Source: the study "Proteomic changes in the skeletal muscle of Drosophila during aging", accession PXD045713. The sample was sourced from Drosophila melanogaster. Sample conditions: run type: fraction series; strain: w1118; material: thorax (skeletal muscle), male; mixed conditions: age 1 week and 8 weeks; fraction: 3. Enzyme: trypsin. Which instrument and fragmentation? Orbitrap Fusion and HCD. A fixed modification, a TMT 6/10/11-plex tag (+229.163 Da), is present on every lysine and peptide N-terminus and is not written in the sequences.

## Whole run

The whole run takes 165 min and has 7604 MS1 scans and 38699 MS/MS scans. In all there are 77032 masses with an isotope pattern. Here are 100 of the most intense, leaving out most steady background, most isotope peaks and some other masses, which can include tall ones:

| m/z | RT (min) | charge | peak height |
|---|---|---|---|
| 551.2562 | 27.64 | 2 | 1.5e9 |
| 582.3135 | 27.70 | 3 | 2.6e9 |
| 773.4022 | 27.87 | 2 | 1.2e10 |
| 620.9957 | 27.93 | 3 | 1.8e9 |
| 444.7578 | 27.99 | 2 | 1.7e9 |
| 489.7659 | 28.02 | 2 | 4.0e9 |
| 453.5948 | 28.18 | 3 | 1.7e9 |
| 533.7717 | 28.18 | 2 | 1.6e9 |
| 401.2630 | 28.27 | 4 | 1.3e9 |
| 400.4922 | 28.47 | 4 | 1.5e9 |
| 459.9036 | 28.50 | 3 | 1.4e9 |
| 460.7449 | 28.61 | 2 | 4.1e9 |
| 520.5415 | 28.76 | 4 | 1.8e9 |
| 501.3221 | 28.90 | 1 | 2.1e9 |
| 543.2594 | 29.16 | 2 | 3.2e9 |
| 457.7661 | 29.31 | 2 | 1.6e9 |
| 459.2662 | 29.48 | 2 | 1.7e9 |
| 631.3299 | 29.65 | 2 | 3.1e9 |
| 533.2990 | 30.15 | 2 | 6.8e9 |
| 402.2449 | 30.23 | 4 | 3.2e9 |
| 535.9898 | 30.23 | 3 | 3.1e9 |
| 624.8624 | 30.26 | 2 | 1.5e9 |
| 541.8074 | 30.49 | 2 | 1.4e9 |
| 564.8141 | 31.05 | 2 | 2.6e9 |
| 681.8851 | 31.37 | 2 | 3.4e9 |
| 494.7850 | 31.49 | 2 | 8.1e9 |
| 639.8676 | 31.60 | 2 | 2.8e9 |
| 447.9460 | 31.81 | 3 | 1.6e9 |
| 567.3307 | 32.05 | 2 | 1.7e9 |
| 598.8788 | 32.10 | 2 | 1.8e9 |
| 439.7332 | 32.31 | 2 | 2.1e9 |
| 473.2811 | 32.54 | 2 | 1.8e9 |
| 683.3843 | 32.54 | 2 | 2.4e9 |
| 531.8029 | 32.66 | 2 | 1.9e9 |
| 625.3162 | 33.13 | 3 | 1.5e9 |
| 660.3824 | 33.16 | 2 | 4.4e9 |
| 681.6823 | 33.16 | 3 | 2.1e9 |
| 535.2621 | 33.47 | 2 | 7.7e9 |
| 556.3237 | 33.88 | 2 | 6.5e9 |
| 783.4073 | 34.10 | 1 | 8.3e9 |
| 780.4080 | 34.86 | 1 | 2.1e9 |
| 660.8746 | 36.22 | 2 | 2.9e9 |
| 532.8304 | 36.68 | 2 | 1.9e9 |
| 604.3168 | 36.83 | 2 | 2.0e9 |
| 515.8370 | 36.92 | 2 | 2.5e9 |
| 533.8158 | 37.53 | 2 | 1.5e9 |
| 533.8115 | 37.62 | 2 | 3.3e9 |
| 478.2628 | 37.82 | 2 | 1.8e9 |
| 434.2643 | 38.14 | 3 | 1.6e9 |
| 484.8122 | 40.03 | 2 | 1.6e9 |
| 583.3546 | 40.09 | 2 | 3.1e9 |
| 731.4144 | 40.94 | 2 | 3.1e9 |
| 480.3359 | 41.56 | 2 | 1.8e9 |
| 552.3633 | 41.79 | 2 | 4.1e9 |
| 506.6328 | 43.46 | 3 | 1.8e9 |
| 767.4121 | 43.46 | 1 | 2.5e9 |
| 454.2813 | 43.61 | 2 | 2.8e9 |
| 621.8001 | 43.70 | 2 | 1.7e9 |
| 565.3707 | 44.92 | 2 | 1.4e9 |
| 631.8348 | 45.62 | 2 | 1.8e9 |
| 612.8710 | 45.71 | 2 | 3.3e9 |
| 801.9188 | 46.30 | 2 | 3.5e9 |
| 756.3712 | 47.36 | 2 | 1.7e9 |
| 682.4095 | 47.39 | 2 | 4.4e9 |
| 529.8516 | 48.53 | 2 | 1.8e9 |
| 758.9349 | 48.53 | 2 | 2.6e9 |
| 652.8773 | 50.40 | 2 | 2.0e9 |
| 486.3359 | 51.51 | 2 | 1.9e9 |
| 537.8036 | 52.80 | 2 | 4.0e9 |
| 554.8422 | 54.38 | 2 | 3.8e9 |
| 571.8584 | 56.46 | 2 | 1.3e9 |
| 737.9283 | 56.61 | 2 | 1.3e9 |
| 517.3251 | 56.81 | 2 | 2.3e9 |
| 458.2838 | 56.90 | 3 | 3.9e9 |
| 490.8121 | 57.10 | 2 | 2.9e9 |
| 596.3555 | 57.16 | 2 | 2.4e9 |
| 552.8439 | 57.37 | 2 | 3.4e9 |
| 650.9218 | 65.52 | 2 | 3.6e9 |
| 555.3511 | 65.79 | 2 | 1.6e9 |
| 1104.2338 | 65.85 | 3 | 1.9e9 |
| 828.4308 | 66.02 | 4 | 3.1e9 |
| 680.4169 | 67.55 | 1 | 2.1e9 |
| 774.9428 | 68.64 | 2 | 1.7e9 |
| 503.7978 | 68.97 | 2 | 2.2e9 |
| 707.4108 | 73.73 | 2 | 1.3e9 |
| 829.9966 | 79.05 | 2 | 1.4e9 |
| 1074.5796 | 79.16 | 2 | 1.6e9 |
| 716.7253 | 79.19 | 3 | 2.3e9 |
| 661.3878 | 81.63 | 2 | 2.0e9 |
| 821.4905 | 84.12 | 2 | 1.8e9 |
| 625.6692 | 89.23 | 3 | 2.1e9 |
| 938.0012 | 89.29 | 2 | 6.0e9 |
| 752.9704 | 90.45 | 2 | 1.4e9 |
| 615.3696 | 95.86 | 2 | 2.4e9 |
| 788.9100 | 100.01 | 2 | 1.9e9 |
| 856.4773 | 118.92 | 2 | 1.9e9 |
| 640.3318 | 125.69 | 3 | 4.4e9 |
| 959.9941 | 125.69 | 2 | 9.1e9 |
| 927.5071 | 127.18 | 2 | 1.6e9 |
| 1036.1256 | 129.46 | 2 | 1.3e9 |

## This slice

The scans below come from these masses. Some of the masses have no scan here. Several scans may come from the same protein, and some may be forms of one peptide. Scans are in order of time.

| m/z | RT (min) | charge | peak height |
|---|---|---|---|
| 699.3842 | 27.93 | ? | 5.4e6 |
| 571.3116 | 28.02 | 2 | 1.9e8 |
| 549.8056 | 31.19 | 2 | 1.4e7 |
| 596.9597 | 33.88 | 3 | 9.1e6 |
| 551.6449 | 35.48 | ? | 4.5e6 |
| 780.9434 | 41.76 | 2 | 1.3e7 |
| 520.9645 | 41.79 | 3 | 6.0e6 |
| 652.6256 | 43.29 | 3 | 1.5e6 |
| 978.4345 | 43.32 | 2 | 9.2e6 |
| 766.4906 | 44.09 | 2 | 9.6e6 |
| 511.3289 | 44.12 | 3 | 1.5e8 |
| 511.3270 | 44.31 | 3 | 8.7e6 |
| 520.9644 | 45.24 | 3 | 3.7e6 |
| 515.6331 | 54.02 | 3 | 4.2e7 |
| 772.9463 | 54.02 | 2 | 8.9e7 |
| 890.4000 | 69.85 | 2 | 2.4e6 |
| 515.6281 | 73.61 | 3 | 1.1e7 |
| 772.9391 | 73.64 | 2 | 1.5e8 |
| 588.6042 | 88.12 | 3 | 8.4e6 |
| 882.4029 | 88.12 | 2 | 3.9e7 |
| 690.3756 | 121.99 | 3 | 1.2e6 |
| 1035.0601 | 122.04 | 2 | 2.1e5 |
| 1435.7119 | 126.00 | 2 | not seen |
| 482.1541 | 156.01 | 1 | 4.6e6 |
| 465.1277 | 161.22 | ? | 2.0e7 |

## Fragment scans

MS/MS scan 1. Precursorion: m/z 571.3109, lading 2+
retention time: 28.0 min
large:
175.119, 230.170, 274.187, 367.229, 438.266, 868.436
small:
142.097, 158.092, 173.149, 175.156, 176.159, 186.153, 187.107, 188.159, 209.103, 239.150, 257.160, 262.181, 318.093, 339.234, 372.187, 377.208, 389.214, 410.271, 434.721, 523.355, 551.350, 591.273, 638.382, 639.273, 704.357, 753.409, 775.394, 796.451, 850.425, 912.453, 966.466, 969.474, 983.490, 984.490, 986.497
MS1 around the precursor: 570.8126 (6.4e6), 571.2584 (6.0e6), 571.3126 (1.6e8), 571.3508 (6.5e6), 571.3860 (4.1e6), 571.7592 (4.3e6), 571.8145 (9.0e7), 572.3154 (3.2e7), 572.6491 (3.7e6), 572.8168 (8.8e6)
Match: HALSDDVR (secure, 99%)
Marked peaks: {"175.119": "y1+", "274.187": "y2+", "389.214": "y3+", "591.273": "y5+", "704.357": "y6+", "775.394": "y7+", "367.229": "b1+", "438.266": "b2+", "551.350": "b3+", "638.382": "b4+", "753.409": "b5+", "377.208": "b5++", "868.436": "b6+", "434.721": "b6++", "158.092": "y1-NH3+", "257.160": "y2-NH3+", "372.187": "y3-NH3+", "850.425": "b6-H2O+", "339.234": "a1+", "410.271": "a2+", "523.355": "a3+", "318.093": "internal-SDD", "230.170": "whole tag"}

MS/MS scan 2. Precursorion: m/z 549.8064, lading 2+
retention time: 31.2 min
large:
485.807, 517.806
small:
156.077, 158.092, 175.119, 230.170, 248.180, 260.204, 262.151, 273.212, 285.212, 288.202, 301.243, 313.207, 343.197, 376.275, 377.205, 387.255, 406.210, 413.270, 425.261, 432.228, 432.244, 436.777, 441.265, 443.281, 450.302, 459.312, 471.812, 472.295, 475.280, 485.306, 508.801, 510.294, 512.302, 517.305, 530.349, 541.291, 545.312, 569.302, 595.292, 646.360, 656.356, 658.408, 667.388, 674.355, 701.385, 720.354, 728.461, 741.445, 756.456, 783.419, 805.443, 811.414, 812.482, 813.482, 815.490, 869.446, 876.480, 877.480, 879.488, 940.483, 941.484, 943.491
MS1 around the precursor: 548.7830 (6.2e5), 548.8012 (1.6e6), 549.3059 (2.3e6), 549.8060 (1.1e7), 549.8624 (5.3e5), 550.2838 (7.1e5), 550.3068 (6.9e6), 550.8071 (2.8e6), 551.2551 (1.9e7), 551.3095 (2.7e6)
Match: SDLEHLR (probable, 90%)
Marked peaks: {"175.119": "y1+", "288.202": "y2+", "425.261": "y3+", "667.388": "y5+", "432.228": "b2+", "545.312": "b3+", "674.355": "b4+", "811.414": "b5+", "406.210": "b5++", "158.092": "y1-NH3+", "646.360": "a4+", "783.419": "a5+", "541.291": "prec-NH3++", "230.170": "whole tag"}

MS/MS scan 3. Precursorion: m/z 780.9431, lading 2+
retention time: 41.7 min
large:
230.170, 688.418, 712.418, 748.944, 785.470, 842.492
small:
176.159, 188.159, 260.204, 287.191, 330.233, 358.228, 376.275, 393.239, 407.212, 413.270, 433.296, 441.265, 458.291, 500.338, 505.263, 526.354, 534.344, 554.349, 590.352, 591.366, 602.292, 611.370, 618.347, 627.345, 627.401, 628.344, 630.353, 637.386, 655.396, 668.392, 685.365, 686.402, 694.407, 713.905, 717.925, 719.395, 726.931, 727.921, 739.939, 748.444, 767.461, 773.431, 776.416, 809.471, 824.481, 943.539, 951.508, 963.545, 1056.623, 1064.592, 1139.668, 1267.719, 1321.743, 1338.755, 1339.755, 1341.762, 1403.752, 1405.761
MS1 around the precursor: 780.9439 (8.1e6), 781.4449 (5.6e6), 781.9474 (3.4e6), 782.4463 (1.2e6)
Match: GAM[Oxidation]LTGPPGTGK (secure, 99%)
Marked peaks: {"376.275": "y1+", "433.296": "y2+", "534.344": "y3+", "591.366": "y4+", "688.418": "y5+", "785.470": "y6+", "393.239": "y6++", "842.492": "y7+", "943.539": "y8+", "1056.623": "y9+", "287.191": "b1+", "358.228": "b2+", "505.263": "b3+", "618.347": "b4+", "719.395": "b5+", "776.416": "b6+", "767.461": "y6-H2O+", "824.481": "y7-H2O+", "441.265": "b3-CH4SO+", "554.349": "b4-CH4SO+", "655.396": "b5-CH4SO+", "712.418": "b6-CH4SO+", "809.471": "b7-CH4SO+", "963.545": "b9-CH4SO+", "1064.592": "b10-CH4SO+", "330.233": "a2+", "590.352": "a4+", "748.944": "prec-CH4SO++", "230.170": "whole tag"}

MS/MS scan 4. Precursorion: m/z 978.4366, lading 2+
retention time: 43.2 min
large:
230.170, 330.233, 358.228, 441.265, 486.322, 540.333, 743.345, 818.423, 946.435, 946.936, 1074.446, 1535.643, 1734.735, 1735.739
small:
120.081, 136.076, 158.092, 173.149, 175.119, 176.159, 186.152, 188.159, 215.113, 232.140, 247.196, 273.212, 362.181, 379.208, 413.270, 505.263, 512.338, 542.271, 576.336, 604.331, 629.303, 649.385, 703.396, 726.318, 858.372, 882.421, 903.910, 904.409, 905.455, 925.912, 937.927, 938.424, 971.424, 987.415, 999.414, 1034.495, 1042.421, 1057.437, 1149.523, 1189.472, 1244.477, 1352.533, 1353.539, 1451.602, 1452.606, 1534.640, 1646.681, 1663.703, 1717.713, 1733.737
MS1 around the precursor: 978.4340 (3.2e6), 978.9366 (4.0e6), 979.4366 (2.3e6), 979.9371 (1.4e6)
Match: QM[Oxidation]VYDSEDNSYFGR (secure, 99%)
Marked peaks: {"175.119": "y1+", "232.140": "y2+", "379.208": "y3+", "542.271": "y4+", "629.303": "y5+", "743.345": "y6+", "858.372": "y7+", "987.415": "y8+", "1074.446": "y9+", "1189.472": "y10+", "1352.533": "y11+", "1451.602": "y12+", "358.228": "b1+", "505.263": "b2+", "604.331": "b3+", "882.421": "b5+", "158.092": "y1-NH3+", "215.113": "y2-NH3+", "362.181": "y3-NH3+", "1534.640": "y13-CH4SO+", "441.265": "b2-CH4SO+", "540.333": "b3-CH4SO+", "703.396": "b4-CH4SO+", "818.423": "b5-CH4SO+", "905.455": "b6-CH4SO+", "1034.495": "b7-CH4SO+", "1149.523": "b8-CH4SO+", "330.233": "a1+", "576.336": "a3+", "946.435": "prec-CH4SO++", "120.081": "imm. F", "136.076": "imm. Y", "230.170": "whole tag", "946.936": "prec-CH4SO++ 13C", "1353.539": "y11+ 13C", "1452.606": "y12+ 13C", "1535.643": "y13-CH4SO+ 13C"}

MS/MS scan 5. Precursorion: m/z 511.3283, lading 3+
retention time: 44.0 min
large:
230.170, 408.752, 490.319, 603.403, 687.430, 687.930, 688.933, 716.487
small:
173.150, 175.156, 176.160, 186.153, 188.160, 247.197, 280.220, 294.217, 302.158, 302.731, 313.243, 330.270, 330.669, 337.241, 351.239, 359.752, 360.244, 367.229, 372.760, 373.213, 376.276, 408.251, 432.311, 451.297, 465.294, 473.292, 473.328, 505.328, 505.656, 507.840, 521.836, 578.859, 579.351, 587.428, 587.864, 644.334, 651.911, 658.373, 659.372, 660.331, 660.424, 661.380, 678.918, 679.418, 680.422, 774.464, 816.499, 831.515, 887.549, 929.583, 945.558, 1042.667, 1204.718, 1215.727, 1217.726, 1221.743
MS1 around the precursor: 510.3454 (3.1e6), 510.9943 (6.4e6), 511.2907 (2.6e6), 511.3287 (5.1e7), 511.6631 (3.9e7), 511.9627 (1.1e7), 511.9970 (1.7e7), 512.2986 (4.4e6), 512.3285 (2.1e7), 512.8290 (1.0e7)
Match: KNDILNK (secure, 99%)
Marked peaks: {"376.276": "y1+", "490.319": "y2+", "603.403": "y3+", "716.487": "y4+", "831.515": "y5+", "945.558": "y6+", "587.428": "b1+", "294.217": "b1++", "351.239": "b2++", "816.499": "b3+", "408.752": "b3++", "929.583": "b4+", "465.294": "b4++", "1042.667": "b5+", "521.836": "b5++", "578.859": "b6++", "473.292": "y2-NH3+", "505.328": "prec-H2O+++", "505.656": "prec-NH3+++", "230.170": "whole tag"}

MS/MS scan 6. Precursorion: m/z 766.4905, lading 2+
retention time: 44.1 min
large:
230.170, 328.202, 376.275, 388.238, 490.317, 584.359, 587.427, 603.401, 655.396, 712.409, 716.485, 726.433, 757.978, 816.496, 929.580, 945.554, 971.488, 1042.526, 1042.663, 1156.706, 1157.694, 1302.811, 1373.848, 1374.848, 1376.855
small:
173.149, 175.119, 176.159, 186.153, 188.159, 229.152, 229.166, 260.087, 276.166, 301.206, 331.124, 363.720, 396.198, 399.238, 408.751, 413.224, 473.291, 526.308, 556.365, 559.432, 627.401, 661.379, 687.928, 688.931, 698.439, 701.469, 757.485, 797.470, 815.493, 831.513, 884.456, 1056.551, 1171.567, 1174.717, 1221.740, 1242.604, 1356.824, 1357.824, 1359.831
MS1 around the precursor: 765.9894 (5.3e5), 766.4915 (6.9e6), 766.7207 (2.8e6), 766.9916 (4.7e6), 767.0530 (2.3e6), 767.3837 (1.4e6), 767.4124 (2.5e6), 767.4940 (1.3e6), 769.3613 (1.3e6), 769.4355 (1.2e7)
Same neutral mass as scan 5, at another charge and at about the same time. Shared peaks include that scan's b4+, b5+, y1+, y2+, y3+, y4+, y5+ and y6+.
Match: KNDILNK (secure, 99%)
Marked peaks: {"376.275": "y1+", "490.317": "y2+", "603.401": "y3+", "716.485": "y4+", "831.513": "y5+", "945.554": "y6+", "587.427": "b1+", "701.469": "b2+", "816.496": "b3+", "929.580": "b4+", "1042.663": "b5+", "1156.706": "b6+", "559.432": "a1+", "757.485": "prec-H2O++", "757.978": "prec-NH3++", "230.170": "whole tag"}

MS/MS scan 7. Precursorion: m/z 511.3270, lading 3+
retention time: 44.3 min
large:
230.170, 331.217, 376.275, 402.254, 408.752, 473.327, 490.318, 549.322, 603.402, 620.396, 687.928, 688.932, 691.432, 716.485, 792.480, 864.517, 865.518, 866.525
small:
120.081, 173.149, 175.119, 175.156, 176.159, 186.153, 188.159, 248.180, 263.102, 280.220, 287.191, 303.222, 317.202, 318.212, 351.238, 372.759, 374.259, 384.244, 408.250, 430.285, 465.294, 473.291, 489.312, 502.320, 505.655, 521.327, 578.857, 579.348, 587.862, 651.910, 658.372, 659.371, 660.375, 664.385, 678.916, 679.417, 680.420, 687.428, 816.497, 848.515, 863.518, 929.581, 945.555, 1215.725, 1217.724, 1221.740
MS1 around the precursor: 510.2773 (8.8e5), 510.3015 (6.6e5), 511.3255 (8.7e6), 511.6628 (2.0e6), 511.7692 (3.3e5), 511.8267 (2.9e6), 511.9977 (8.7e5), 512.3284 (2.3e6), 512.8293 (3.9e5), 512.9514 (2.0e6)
Same precursor as scan 5 and at about the same time. Recurring here: that scan's b4+, b4++, b6++, y1+, y2+, y3+, y4+ and y6+.
Match: KNDILNK (probable, 90%)
Marked peaks: {"376.275": "y1+", "490.318": "y2+", "603.402": "y3+", "716.485": "y4+", "945.555": "y6+", "351.238": "b2++", "816.497": "b3+", "408.752": "b3++", "929.581": "b4+", "465.294": "b4++", "578.857": "b6++", "505.655": "prec-NH3+++", "230.170": "whole tag"}

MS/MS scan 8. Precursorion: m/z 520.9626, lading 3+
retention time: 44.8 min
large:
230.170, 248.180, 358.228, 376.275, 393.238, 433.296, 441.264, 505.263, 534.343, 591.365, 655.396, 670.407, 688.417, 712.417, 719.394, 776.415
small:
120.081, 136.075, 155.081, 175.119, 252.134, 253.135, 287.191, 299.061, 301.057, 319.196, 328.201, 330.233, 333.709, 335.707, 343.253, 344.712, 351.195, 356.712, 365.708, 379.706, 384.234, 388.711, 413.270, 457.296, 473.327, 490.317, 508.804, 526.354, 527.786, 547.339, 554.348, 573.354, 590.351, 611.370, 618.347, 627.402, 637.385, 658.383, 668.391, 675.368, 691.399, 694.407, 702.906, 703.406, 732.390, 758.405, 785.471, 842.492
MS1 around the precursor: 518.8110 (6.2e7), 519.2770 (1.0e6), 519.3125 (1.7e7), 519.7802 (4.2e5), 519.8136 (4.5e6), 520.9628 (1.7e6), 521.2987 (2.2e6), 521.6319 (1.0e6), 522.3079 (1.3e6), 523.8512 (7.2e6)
The same neutral mass as scan 3, in a different charge state, but 3 min later. Recurring here: scan 3's y1+, y2+, y3+, y4+, y5+, y6+, y6++ and y7+.
Match: GAM[Oxidation]LTGPPGTGK (secure, 99%)
Marked peaks: {"376.275": "y1+", "433.296": "y2+", "534.343": "y3+", "591.365": "y4+", "688.417": "y5+", "344.712": "y5++", "785.471": "y6+", "393.238": "y6++", "842.492": "y7+", "287.191": "b1+", "358.228": "b2+", "505.263": "b3+", "618.347": "b4+", "719.394": "b5+", "776.415": "b6+", "573.354": "y4-H2O+", "670.407": "y5-H2O+", "335.707": "y5-H2O++", "384.234": "y6-H2O++", "441.264": "b3-CH4SO+", "554.348": "b4-CH4SO+", "655.396": "b5-CH4SO+", "712.417": "b6-CH4SO+", "758.405": "b6-H2O+", "330.233": "a2+", "590.351": "a4+", "691.399": "a5+", "155.081": "internal-GP", "252.134": "internal-GPP", "230.170": "whole tag"}

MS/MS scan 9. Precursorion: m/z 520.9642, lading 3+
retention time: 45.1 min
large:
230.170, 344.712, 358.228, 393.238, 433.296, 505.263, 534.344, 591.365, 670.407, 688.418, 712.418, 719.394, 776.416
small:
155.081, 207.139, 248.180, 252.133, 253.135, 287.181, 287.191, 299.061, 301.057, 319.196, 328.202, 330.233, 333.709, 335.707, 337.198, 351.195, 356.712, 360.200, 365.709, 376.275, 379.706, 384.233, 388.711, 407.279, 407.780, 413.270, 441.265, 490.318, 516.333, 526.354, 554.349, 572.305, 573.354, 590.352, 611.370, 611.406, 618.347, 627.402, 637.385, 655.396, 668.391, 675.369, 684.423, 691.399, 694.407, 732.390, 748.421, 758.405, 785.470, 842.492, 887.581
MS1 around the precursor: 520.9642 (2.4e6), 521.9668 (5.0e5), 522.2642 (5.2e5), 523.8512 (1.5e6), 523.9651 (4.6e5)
Same neutral mass as scan 3, in a different charge state, but 3 min later. The peaks in common include that scan's y1+, y2+, y3+, y4+, y5+, y6+, y6++ and y7+.
Match: GAM[Oxidation]LTGPPGTGK (secure, 99%)
Marked peaks: {"376.275": "y1+", "433.296": "y2+", "534.344": "y3+", "591.365": "y4+", "688.418": "y5+", "344.712": "y5++", "785.470": "y6+", "393.238": "y6++", "842.492": "y7+", "287.191": "b1+", "358.228": "b2+", "505.263": "b3+", "618.347": "b4+", "719.394": "b5+", "776.416": "b6+", "516.333": "y3-H2O+", "573.354": "y4-H2O+", "287.181": "y4-H2O++", "670.407": "y5-H2O+", "335.707": "y5-H2O++", "384.233": "y6-H2O++", "441.265": "b3-CH4SO+", "554.349": "b4-CH4SO+", "655.396": "b5-CH4SO+", "712.418": "b6-CH4SO+", "758.405": "b6-H2O+", "330.233": "a2+", "590.352": "a4+", "691.399": "a5+", "748.421": "a6+", "155.081": "internal-GP", "252.133": "internal-GPP", "230.170": "whole tag"}

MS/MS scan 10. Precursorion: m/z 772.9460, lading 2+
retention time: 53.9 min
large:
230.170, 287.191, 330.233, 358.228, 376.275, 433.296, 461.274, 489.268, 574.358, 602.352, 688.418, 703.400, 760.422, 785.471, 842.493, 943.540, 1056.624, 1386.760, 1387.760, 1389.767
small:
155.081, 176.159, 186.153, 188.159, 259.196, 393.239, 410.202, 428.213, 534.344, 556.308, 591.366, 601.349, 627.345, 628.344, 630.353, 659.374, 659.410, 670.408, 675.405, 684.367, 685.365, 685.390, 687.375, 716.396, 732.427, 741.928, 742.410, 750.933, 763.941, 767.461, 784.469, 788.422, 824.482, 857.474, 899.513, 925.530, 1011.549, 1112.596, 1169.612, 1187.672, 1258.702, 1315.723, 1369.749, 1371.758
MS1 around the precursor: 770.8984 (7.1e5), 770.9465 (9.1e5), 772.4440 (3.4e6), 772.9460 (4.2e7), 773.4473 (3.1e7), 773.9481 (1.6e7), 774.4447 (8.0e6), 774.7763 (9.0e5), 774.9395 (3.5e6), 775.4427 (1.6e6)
Relative to scan 8, the neutral mass is about 15.99 Da lighter. Recurring here: scan 8's y1+, y2+, y3+, y4+, y5+, y6+, y6++ and y7+. Shifted by that mass: scan 8's b3+ to 489.268, b4+ to 602.352, b5+ to 703.400, b6+ to 760.422.
Match: GAMLTGPPGTGK (secure, 99%)
Marked peaks: {"376.275": "y1+", "433.296": "y2+", "534.344": "y3+", "591.366": "y4+", "688.418": "y5+", "785.471": "y6+", "393.239": "y6++", "842.493": "y7+", "943.540": "y8+", "1056.624": "y9+", "1187.672": "y10+", "1258.702": "y11+", "287.191": "b1+", "358.228": "b2+", "489.268": "b3+", "602.352": "b4+", "703.400": "b5+", "760.422": "b6+", "857.474": "b7+", "1011.549": "b9+", "1112.596": "b10+", "1169.612": "b11+", "670.408": "y5-H2O+", "767.461": "y6-H2O+", "824.482": "y7-H2O+", "925.530": "y8-H2O+", "685.390": "b5-H2O+", "742.410": "b6-H2O+", "259.196": "a1+", "330.233": "a2+", "461.274": "a3+", "574.358": "a4+", "675.405": "a5+", "732.427": "a6+", "763.941": "prec-H2O++", "155.081": "internal-GP", "410.202": "internal-PPGTG", "230.170": "whole tag"}

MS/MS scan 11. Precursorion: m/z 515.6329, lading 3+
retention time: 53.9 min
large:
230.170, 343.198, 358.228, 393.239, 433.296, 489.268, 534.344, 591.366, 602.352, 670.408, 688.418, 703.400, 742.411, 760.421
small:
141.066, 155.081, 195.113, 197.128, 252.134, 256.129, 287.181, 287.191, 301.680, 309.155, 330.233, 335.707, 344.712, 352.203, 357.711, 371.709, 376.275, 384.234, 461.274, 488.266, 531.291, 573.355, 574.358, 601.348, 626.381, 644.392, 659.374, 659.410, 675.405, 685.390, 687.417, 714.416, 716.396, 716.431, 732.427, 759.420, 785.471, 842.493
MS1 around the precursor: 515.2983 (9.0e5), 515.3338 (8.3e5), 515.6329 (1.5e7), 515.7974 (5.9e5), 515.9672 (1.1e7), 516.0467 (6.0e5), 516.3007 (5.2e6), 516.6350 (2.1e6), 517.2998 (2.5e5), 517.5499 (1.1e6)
The same neutral mass as scan 10, in a different charge state and at about the same time. Shared peaks include that scan's y1+, y2+, y3+, y4+, y5+, y6+, y6++ and y7+.
Match: GAMLTGPPGTGK (secure, 99%)
Marked peaks: {"376.275": "y1+", "433.296": "y2+", "534.344": "y3+", "591.366": "y4+", "688.418": "y5+", "344.712": "y5++", "785.471": "y6+", "393.239": "y6++", "842.493": "y7+", "287.191": "b1+", "358.228": "b2+", "489.268": "b3+", "602.352": "b4+", "703.400": "b5+", "760.421": "b6+", "573.355": "y4-H2O+", "287.181": "y4-H2O++", "670.408": "y5-H2O+", "335.707": "y5-H2O++", "384.234": "y6-H2O++", "685.390": "b5-H2O+", "742.411": "b6-H2O+", "330.233": "a2+", "461.274": "a3+", "574.358": "a4+", "675.405": "a5+", "732.427": "a6+", "155.081": "internal-GP", "195.113": "internal-PP", "252.134": "internal-GPP", "256.129": "internal-TGP", "309.155": "internal-GPPG", "230.170": "whole tag"}

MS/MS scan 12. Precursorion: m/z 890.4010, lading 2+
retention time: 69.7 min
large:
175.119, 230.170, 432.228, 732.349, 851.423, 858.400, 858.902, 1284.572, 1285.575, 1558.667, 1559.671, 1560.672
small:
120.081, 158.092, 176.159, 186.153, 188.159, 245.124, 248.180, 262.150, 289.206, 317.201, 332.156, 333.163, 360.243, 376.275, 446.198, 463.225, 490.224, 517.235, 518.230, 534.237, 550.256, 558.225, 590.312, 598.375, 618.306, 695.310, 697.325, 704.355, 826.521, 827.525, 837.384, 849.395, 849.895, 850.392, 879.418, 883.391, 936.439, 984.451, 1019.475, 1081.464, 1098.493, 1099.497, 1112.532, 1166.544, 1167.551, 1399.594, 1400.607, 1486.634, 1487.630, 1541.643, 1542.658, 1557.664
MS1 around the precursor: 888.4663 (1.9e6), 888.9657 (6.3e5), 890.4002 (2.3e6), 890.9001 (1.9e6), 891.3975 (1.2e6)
Match: SDWNFGM[Oxidation]FSNSSR (secure, 99%)
Marked peaks: {"175.119": "y1+", "262.150": "y2+", "463.225": "y4+", "550.256": "y5+", "697.325": "y6+", "317.201": "b1+", "432.228": "b2+", "618.306": "b3+", "732.349": "b4+", "879.418": "b5+", "936.439": "b6+", "158.092": "y1-NH3+", "245.124": "y2-NH3+", "332.156": "y3-NH3+", "446.198": "y4-NH3+", "837.384": "y8-CH4SO+", "984.451": "y9-CH4SO+", "1098.493": "y10-CH4SO+", "1284.572": "y11-CH4SO+", "1399.594": "y12-CH4SO+", "1019.475": "b7-CH4SO+", "1166.544": "b8-CH4SO+", "289.206": "a1+", "590.312": "a3+", "704.355": "a4+", "851.423": "a5+", "858.400": "prec-CH4SO++", "120.081": "imm. F", "230.170": "whole tag", "858.902": "prec-CH4SO++ 13C", "1099.497": "y10-CH4SO+ 13C", "1167.551": "b8-CH4SO+ 13C", "1285.575": "y11-CH4SO+ 13C", "1400.607": "y12-CH4SO+ 13C"}

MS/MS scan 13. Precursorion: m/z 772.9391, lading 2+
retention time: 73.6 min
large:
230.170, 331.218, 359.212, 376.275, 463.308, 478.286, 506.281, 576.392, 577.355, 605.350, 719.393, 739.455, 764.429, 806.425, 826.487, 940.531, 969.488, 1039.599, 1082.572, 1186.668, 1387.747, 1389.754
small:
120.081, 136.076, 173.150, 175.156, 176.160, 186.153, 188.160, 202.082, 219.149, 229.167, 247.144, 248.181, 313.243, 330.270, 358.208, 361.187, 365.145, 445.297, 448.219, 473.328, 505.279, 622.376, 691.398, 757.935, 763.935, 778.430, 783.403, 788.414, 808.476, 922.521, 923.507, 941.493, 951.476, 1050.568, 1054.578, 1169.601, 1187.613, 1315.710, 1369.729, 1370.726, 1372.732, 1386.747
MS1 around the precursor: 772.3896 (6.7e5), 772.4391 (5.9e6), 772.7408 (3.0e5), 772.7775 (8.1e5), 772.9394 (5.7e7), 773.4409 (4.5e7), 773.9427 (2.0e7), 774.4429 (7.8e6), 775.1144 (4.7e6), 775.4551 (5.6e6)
Match: EFVNSYLSK (secure, 99%)
Marked peaks: {"376.275": "y1+", "463.308": "y2+", "576.392": "y3+", "739.455": "y4+", "826.487": "y5+", "940.531": "y6+", "1039.599": "y7+", "1186.668": "y8+", "359.212": "b1+", "506.281": "b2+", "605.350": "b3+", "719.393": "b4+", "806.425": "b5+", "969.488": "b6+", "1082.572": "b7+", "1169.601": "b8+", "445.297": "y2-H2O+", "808.476": "y5-H2O+", "922.521": "y6-H2O+", "923.507": "y6-NH3+", "788.414": "b5-H2O+", "951.476": "b6-H2O+", "331.218": "a1+", "478.286": "a2+", "577.355": "a3+", "691.398": "a4+", "778.430": "a5+", "941.493": "a6+", "1054.578": "a7+", "763.935": "prec-H2O++", "764.429": "prec-NH3++", "202.082": "internal-NS", "219.149": "internal-FV-CO", "247.144": "internal-FV", "361.187": "internal-FVN", "365.145": "internal-NSY", "448.219": "internal-FVNS", "120.081": "imm. F", "136.076": "imm. Y", "230.170": "whole tag"}

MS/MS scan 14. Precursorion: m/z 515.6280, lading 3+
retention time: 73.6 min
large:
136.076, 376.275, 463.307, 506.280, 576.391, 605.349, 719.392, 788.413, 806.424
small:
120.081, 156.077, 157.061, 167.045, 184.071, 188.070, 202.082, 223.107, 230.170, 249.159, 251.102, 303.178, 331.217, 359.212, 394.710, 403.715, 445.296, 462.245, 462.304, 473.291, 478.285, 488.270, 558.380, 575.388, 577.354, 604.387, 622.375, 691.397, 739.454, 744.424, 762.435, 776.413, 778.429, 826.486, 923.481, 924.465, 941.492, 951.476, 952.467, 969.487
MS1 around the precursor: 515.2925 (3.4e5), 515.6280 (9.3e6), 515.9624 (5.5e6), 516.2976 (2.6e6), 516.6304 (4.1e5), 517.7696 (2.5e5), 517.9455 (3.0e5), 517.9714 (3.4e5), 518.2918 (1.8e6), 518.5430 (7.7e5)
The same neutral mass as scan 13, at another charge and at about the same time. Shared peaks include scan 13's b4+, b5+, b6+, y1+, y2+, y3+, y4+ and y5+.
Match: EFVNSYLSK (secure, 99%)
Marked peaks: {"376.275": "y1+", "463.307": "y2+", "576.391": "y3+", "739.454": "y4+", "826.486": "y5+", "359.212": "b1+", "506.280": "b2+", "605.349": "b3+", "719.392": "b4+", "806.424": "b5+", "969.487": "b6+", "445.296": "y2-H2O+", "558.380": "y3-H2O+", "488.270": "b2-H2O+", "788.413": "b5-H2O+", "951.476": "b6-H2O+", "952.467": "b6-NH3+", "331.217": "a1+", "478.285": "a2+", "577.354": "a3+", "691.397": "a4+", "778.429": "a5+", "941.492": "a6+", "184.071": "internal-NS-H2O", "202.082": "internal-NS", "223.107": "internal-SY-CO", "251.102": "internal-SY", "120.081": "imm. F", "136.076": "imm. Y", "230.170": "whole tag"}

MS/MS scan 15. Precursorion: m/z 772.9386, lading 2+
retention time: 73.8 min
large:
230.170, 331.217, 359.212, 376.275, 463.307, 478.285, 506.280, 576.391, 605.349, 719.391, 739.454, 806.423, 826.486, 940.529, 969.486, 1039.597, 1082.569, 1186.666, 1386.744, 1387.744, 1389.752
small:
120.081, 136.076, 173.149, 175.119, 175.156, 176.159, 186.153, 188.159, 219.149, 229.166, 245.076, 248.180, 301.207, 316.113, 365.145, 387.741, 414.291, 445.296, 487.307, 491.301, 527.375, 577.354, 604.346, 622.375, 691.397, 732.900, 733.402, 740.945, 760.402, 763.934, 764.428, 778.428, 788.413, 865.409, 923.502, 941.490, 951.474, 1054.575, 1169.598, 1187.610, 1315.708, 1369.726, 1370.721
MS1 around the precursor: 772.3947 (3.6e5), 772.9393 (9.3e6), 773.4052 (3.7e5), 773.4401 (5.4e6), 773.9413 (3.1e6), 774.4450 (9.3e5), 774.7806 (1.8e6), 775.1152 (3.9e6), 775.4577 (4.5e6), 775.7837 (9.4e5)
Same neutral mass as scan 14, in a different charge state and at about the same time. Shared peaks include scan 14's b4+, b5+, b6+, y1+, y2+, y3+, y4+ and y5+.
Match: EFVNSYLSK (secure, 99%)
Marked peaks: {"376.275": "y1+", "463.307": "y2+", "576.391": "y3+", "739.454": "y4+", "826.486": "y5+", "940.529": "y6+", "1039.597": "y7+", "1186.666": "y8+", "359.212": "b1+", "506.280": "b2+", "605.349": "b3+", "719.391": "b4+", "806.423": "b5+", "969.486": "b6+", "1082.569": "b7+", "1169.598": "b8+", "445.296": "y2-H2O+", "923.502": "y6-NH3+", "788.413": "b5-H2O+", "951.474": "b6-H2O+", "331.217": "a1+", "478.285": "a2+", "577.354": "a3+", "691.397": "a4+", "778.428": "a5+", "941.490": "a6+", "1054.575": "a7+", "763.934": "prec-H2O++", "764.428": "prec-NH3++", "365.145": "internal-NSY", "120.081": "imm. F", "136.076": "imm. Y", "230.170": "whole tag"}

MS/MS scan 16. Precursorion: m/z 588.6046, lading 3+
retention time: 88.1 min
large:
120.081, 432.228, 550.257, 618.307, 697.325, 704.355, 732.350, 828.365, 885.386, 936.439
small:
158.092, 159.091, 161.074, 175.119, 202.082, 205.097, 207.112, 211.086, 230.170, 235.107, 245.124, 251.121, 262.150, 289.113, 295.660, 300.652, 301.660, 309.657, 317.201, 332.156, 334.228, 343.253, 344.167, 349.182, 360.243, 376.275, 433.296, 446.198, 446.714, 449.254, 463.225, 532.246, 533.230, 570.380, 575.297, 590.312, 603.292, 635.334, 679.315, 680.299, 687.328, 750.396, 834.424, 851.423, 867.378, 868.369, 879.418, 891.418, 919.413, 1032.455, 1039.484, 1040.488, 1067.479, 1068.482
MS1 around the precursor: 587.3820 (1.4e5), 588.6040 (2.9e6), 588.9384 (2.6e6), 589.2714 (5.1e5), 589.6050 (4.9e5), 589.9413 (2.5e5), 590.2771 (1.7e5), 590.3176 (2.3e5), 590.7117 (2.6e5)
Compared with scan 12, this peptide measures about 16.00 Da lighter. The peaks in common include that scan's b4+, b5+, b6+, y1+, y2+, y4+, y5+ and y6+.
Match: SDWNFGMFSNSSR (secure, 99%)
Marked peaks: {"175.119": "y1+", "262.150": "y2+", "349.182": "y3+", "463.225": "y4+", "550.257": "y5+", "697.325": "y6+", "828.365": "y7+", "885.386": "y8+", "1032.455": "y9+", "317.201": "b1+", "432.228": "b2+", "618.307": "b3+", "732.350": "b4+", "879.418": "b5+", "936.439": "b6+", "1067.479": "b7+", "158.092": "y1-NH3+", "245.124": "y2-NH3+", "332.156": "y3-NH3+", "446.198": "y4-NH3+", "532.246": "y5-H2O+", "533.230": "y5-NH3+", "679.315": "y6-H2O+", "680.299": "y6-NH3+", "867.378": "y8-H2O+", "919.413": "b6-NH3+", "590.312": "a3+", "704.355": "a4+", "851.423": "a5+", "1039.484": "a7+", "202.082": "internal-SN", "205.097": "internal-FG", "207.112": "internal-FS-CO", "235.107": "internal-FS", "289.113": "internal-SNS", "120.081": "imm. F", "159.091": "imm. W", "230.170": "whole tag", "1040.488": "a7+ 13C", "1068.482": "b7+ 13C"}

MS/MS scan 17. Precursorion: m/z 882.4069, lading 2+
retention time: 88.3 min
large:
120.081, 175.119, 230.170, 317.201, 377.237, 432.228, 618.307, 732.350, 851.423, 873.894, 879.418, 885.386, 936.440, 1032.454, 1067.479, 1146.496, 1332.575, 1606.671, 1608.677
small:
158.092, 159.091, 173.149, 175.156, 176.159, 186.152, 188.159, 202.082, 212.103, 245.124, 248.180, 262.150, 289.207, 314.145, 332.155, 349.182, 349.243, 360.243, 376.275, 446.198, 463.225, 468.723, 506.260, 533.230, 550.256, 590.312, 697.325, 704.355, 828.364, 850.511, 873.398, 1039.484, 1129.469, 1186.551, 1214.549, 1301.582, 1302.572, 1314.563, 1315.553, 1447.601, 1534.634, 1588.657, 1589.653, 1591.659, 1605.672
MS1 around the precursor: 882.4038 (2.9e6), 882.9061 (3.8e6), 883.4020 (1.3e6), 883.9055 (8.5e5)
Same neutral mass as scan 16, in a different charge state and at about the same time. Recurring here: that scan's y2+, y3+, y4+, y5+, y6+, y7+, y8+ and y9+.
Match: SDWNFGMFSNSSR (secure, 99%)
Marked peaks: {"175.119": "y1+", "262.150": "y2+", "349.182": "y3+", "463.225": "y4+", "550.256": "y5+", "697.325": "y6+", "828.364": "y7+", "885.386": "y8+", "1032.454": "y9+", "1146.496": "y10+", "1332.575": "y11+", "1447.601": "y12+", "317.201": "b1+", "432.228": "b2+", "618.307": "b3+", "732.350": "b4+", "879.418": "b5+", "936.440": "b6+", "1067.479": "b7+", "1214.549": "b8+", "1301.582": "b9+", "158.092": "y1-NH3+", "245.124": "y2-NH3+", "332.155": "y3-NH3+", "446.198": "y4-NH3+", "533.230": "y5-NH3+", "1129.469": "y10-NH3+", "1314.563": "y11-H2O+", "1315.553": "y11-NH3+", "289.207": "a1+", "590.312": "a3+", "704.355": "a4+", "851.423": "a5+", "1039.484": "a7+", "1186.551": "a8+", "873.398": "prec-H2O++", "873.894": "prec-NH3++", "202.082": "internal-SN", "120.081": "imm. F", "159.091": "imm. W", "230.170": "whole tag"}

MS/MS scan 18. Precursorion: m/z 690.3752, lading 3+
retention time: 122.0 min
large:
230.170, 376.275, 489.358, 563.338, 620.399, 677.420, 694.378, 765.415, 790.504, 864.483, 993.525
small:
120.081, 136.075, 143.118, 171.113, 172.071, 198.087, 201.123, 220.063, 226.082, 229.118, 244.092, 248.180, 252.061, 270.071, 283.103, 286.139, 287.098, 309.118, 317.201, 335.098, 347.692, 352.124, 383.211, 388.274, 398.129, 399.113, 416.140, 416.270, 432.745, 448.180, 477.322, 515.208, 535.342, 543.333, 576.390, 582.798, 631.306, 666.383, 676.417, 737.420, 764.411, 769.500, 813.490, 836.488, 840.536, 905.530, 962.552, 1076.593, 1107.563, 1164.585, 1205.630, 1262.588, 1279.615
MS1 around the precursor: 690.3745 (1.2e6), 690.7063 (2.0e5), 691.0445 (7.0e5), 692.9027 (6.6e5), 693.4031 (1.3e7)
Match: SVFMAVENGDLGMLK (secure, 99%)
Marked peaks: {"376.275": "y1+", "489.358": "y2+", "620.399": "y3+", "677.420": "y4+", "790.504": "y5+", "905.530": "y6+", "962.552": "y7+", "1076.593": "y8+", "1205.630": "y9+", "317.201": "b1+", "416.270": "b2+", "563.338": "b3+", "694.378": "b4+", "765.415": "b5+", "864.483": "b6+", "993.525": "b7+", "1107.563": "b8+", "1164.585": "b9+", "1279.615": "b10+", "1262.588": "b10-NH3+", "388.274": "a2+", "535.342": "a3+", "666.383": "a4+", "737.420": "a5+", "836.488": "a6+", "143.118": "internal-AV-CO", "171.113": "internal-AV", "172.071": "internal-NG", "201.123": "internal-VE-CO", "226.082": "internal-EN-H2O", "229.118": "internal-VE", "244.092": "internal-EN", "286.139": "internal-GDL", "287.098": "internal-NGD", "416.140": "internal-ENGD", "120.081": "imm. F", "230.170": "whole tag"}

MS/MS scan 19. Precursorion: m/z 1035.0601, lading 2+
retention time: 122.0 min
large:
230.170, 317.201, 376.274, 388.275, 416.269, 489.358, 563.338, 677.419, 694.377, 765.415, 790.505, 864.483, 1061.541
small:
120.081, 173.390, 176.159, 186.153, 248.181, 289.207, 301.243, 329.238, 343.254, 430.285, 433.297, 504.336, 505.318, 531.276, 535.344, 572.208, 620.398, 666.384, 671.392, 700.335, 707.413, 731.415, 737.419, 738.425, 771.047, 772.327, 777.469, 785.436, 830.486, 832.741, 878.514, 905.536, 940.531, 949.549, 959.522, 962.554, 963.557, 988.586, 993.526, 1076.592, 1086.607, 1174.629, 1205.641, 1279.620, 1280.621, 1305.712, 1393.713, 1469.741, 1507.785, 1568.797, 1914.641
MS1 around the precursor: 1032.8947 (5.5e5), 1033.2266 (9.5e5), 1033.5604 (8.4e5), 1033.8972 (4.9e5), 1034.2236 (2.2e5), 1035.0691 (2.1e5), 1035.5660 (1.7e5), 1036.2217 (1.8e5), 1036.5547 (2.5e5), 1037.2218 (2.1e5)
Same neutral mass as scan 18, at another charge and at about the same time. The peaks in common include that scan's y2+, y3+, y4+, y5+, y6+, y7+, y8+ and y9+.
Match: SVFMAVENGDLGMLK (secure, 99%)
Marked peaks: {"376.274": "y1+", "489.358": "y2+", "620.398": "y3+", "677.419": "y4+", "790.505": "y5+", "905.536": "y6+", "962.554": "y7+", "1076.592": "y8+", "1205.641": "y9+", "317.201": "b1+", "416.269": "b2+", "563.338": "b3+", "694.377": "b4+", "765.415": "b5+", "864.483": "b6+", "993.526": "b7+", "1279.620": "b10+", "289.207": "a1+", "388.275": "a2+", "535.344": "a3+", "666.384": "a4+", "737.419": "a5+", "120.081": "imm. F", "230.170": "whole tag", "1280.621": "b10+ 13C"}

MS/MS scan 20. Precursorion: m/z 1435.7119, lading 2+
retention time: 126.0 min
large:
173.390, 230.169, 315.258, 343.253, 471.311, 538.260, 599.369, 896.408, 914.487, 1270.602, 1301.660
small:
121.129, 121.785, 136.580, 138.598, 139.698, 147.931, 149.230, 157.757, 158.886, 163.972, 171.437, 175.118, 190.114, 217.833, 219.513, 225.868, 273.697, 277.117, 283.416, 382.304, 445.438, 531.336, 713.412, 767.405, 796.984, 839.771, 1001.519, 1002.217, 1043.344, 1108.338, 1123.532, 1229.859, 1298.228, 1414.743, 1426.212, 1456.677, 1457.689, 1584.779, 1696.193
Match: LQQNSNSGSGVLWFNIGSVDSFER (secure, 99%)
Marked peaks: {"175.118": "y1+", "538.260": "y4+", "896.408": "y8+", "1123.532": "y10+", "1270.602": "y11+", "1456.677": "y12+", "343.253": "b1+", "471.311": "b2+", "599.369": "b3+", "713.412": "b4+", "914.487": "b6+", "1001.519": "b7+", "1301.660": "b11+", "1414.743": "b12+", "315.258": "a1+", "277.117": "internal-FE", "230.169": "whole tag", "1457.689": "y12+ 13C"}

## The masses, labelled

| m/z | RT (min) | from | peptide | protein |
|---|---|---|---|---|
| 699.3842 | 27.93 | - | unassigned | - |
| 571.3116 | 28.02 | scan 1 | HALSDDVR | mPges2 |
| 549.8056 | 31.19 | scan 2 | SDLEHLR | Uncharacterized protein, isoform C (A0A0B4KGY8) |
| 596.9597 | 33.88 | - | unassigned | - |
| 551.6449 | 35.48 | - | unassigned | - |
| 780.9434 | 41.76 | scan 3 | GAM[Oxidation]LTGPPGTGK | Afg3l2 |
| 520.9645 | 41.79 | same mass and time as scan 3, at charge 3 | GAM[Oxidation]LTGPPGTGK | Afg3l2 |
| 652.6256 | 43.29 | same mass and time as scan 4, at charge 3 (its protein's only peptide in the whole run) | QM[Oxidation]VYDSEDNSYFGR | nrv2 (rests on one peptide) |
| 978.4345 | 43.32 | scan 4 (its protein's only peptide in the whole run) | QM[Oxidation]VYDSEDNSYFGR | nrv2 (rests on one peptide) |
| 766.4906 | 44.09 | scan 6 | KNDILNK | mPges2 |
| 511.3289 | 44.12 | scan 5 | KNDILNK | mPges2 |
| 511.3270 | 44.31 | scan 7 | KNDILNK | mPges2 |
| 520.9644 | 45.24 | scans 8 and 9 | GAM[Oxidation]LTGPPGTGK | Afg3l2 |
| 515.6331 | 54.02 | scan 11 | GAMLTGPPGTGK | Afg3l2 |
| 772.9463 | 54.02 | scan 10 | GAMLTGPPGTGK | Afg3l2 |
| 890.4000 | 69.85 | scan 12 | SDWNFGM[Oxidation]FSNSSR | Afg3l2 |
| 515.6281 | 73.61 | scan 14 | EFVNSYLSK | Afg3l2 |
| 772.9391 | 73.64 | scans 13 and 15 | EFVNSYLSK | Afg3l2 |
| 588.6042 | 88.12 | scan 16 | SDWNFGMFSNSSR | Afg3l2 |
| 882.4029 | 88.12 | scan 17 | SDWNFGMFSNSSR | Afg3l2 |
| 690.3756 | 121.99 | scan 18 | SVFMAVENGDLGMLK | Uncharacterized protein, isoform C (A0A0B4KGY8) |
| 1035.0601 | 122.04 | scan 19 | SVFMAVENGDLGMLK | Uncharacterized protein, isoform C (A0A0B4KGY8) |
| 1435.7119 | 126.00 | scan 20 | LQQNSNSGSGVLWFNIGSVDSFER | Afg3l2 |
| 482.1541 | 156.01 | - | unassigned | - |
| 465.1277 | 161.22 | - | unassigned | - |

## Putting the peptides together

- Scans 1, 5, 6 and 7: 2 peptides of Su(P) protein (mPges2, O77287). These scans cover residues 227-233 and 324-331 of its 419 residues.
- Scans 2, 18 and 19: 2 peptides of Uncharacterized protein, isoform C (CG11625, A0A0B4KGY8). These scans cover residues 172-193 of its 254 residues.
- Scans 3, 8, 9, 10, 11, 12, 13, 14, 15, 16, 17 and 20: 4 peptides of AFG3 like matrix AAA peptidase subunit 2, isoform A (Afg3l2, Q8T4G5). These scans cover residues 124-136, 192-200, 218-241 and 363-374 of its 826 residues.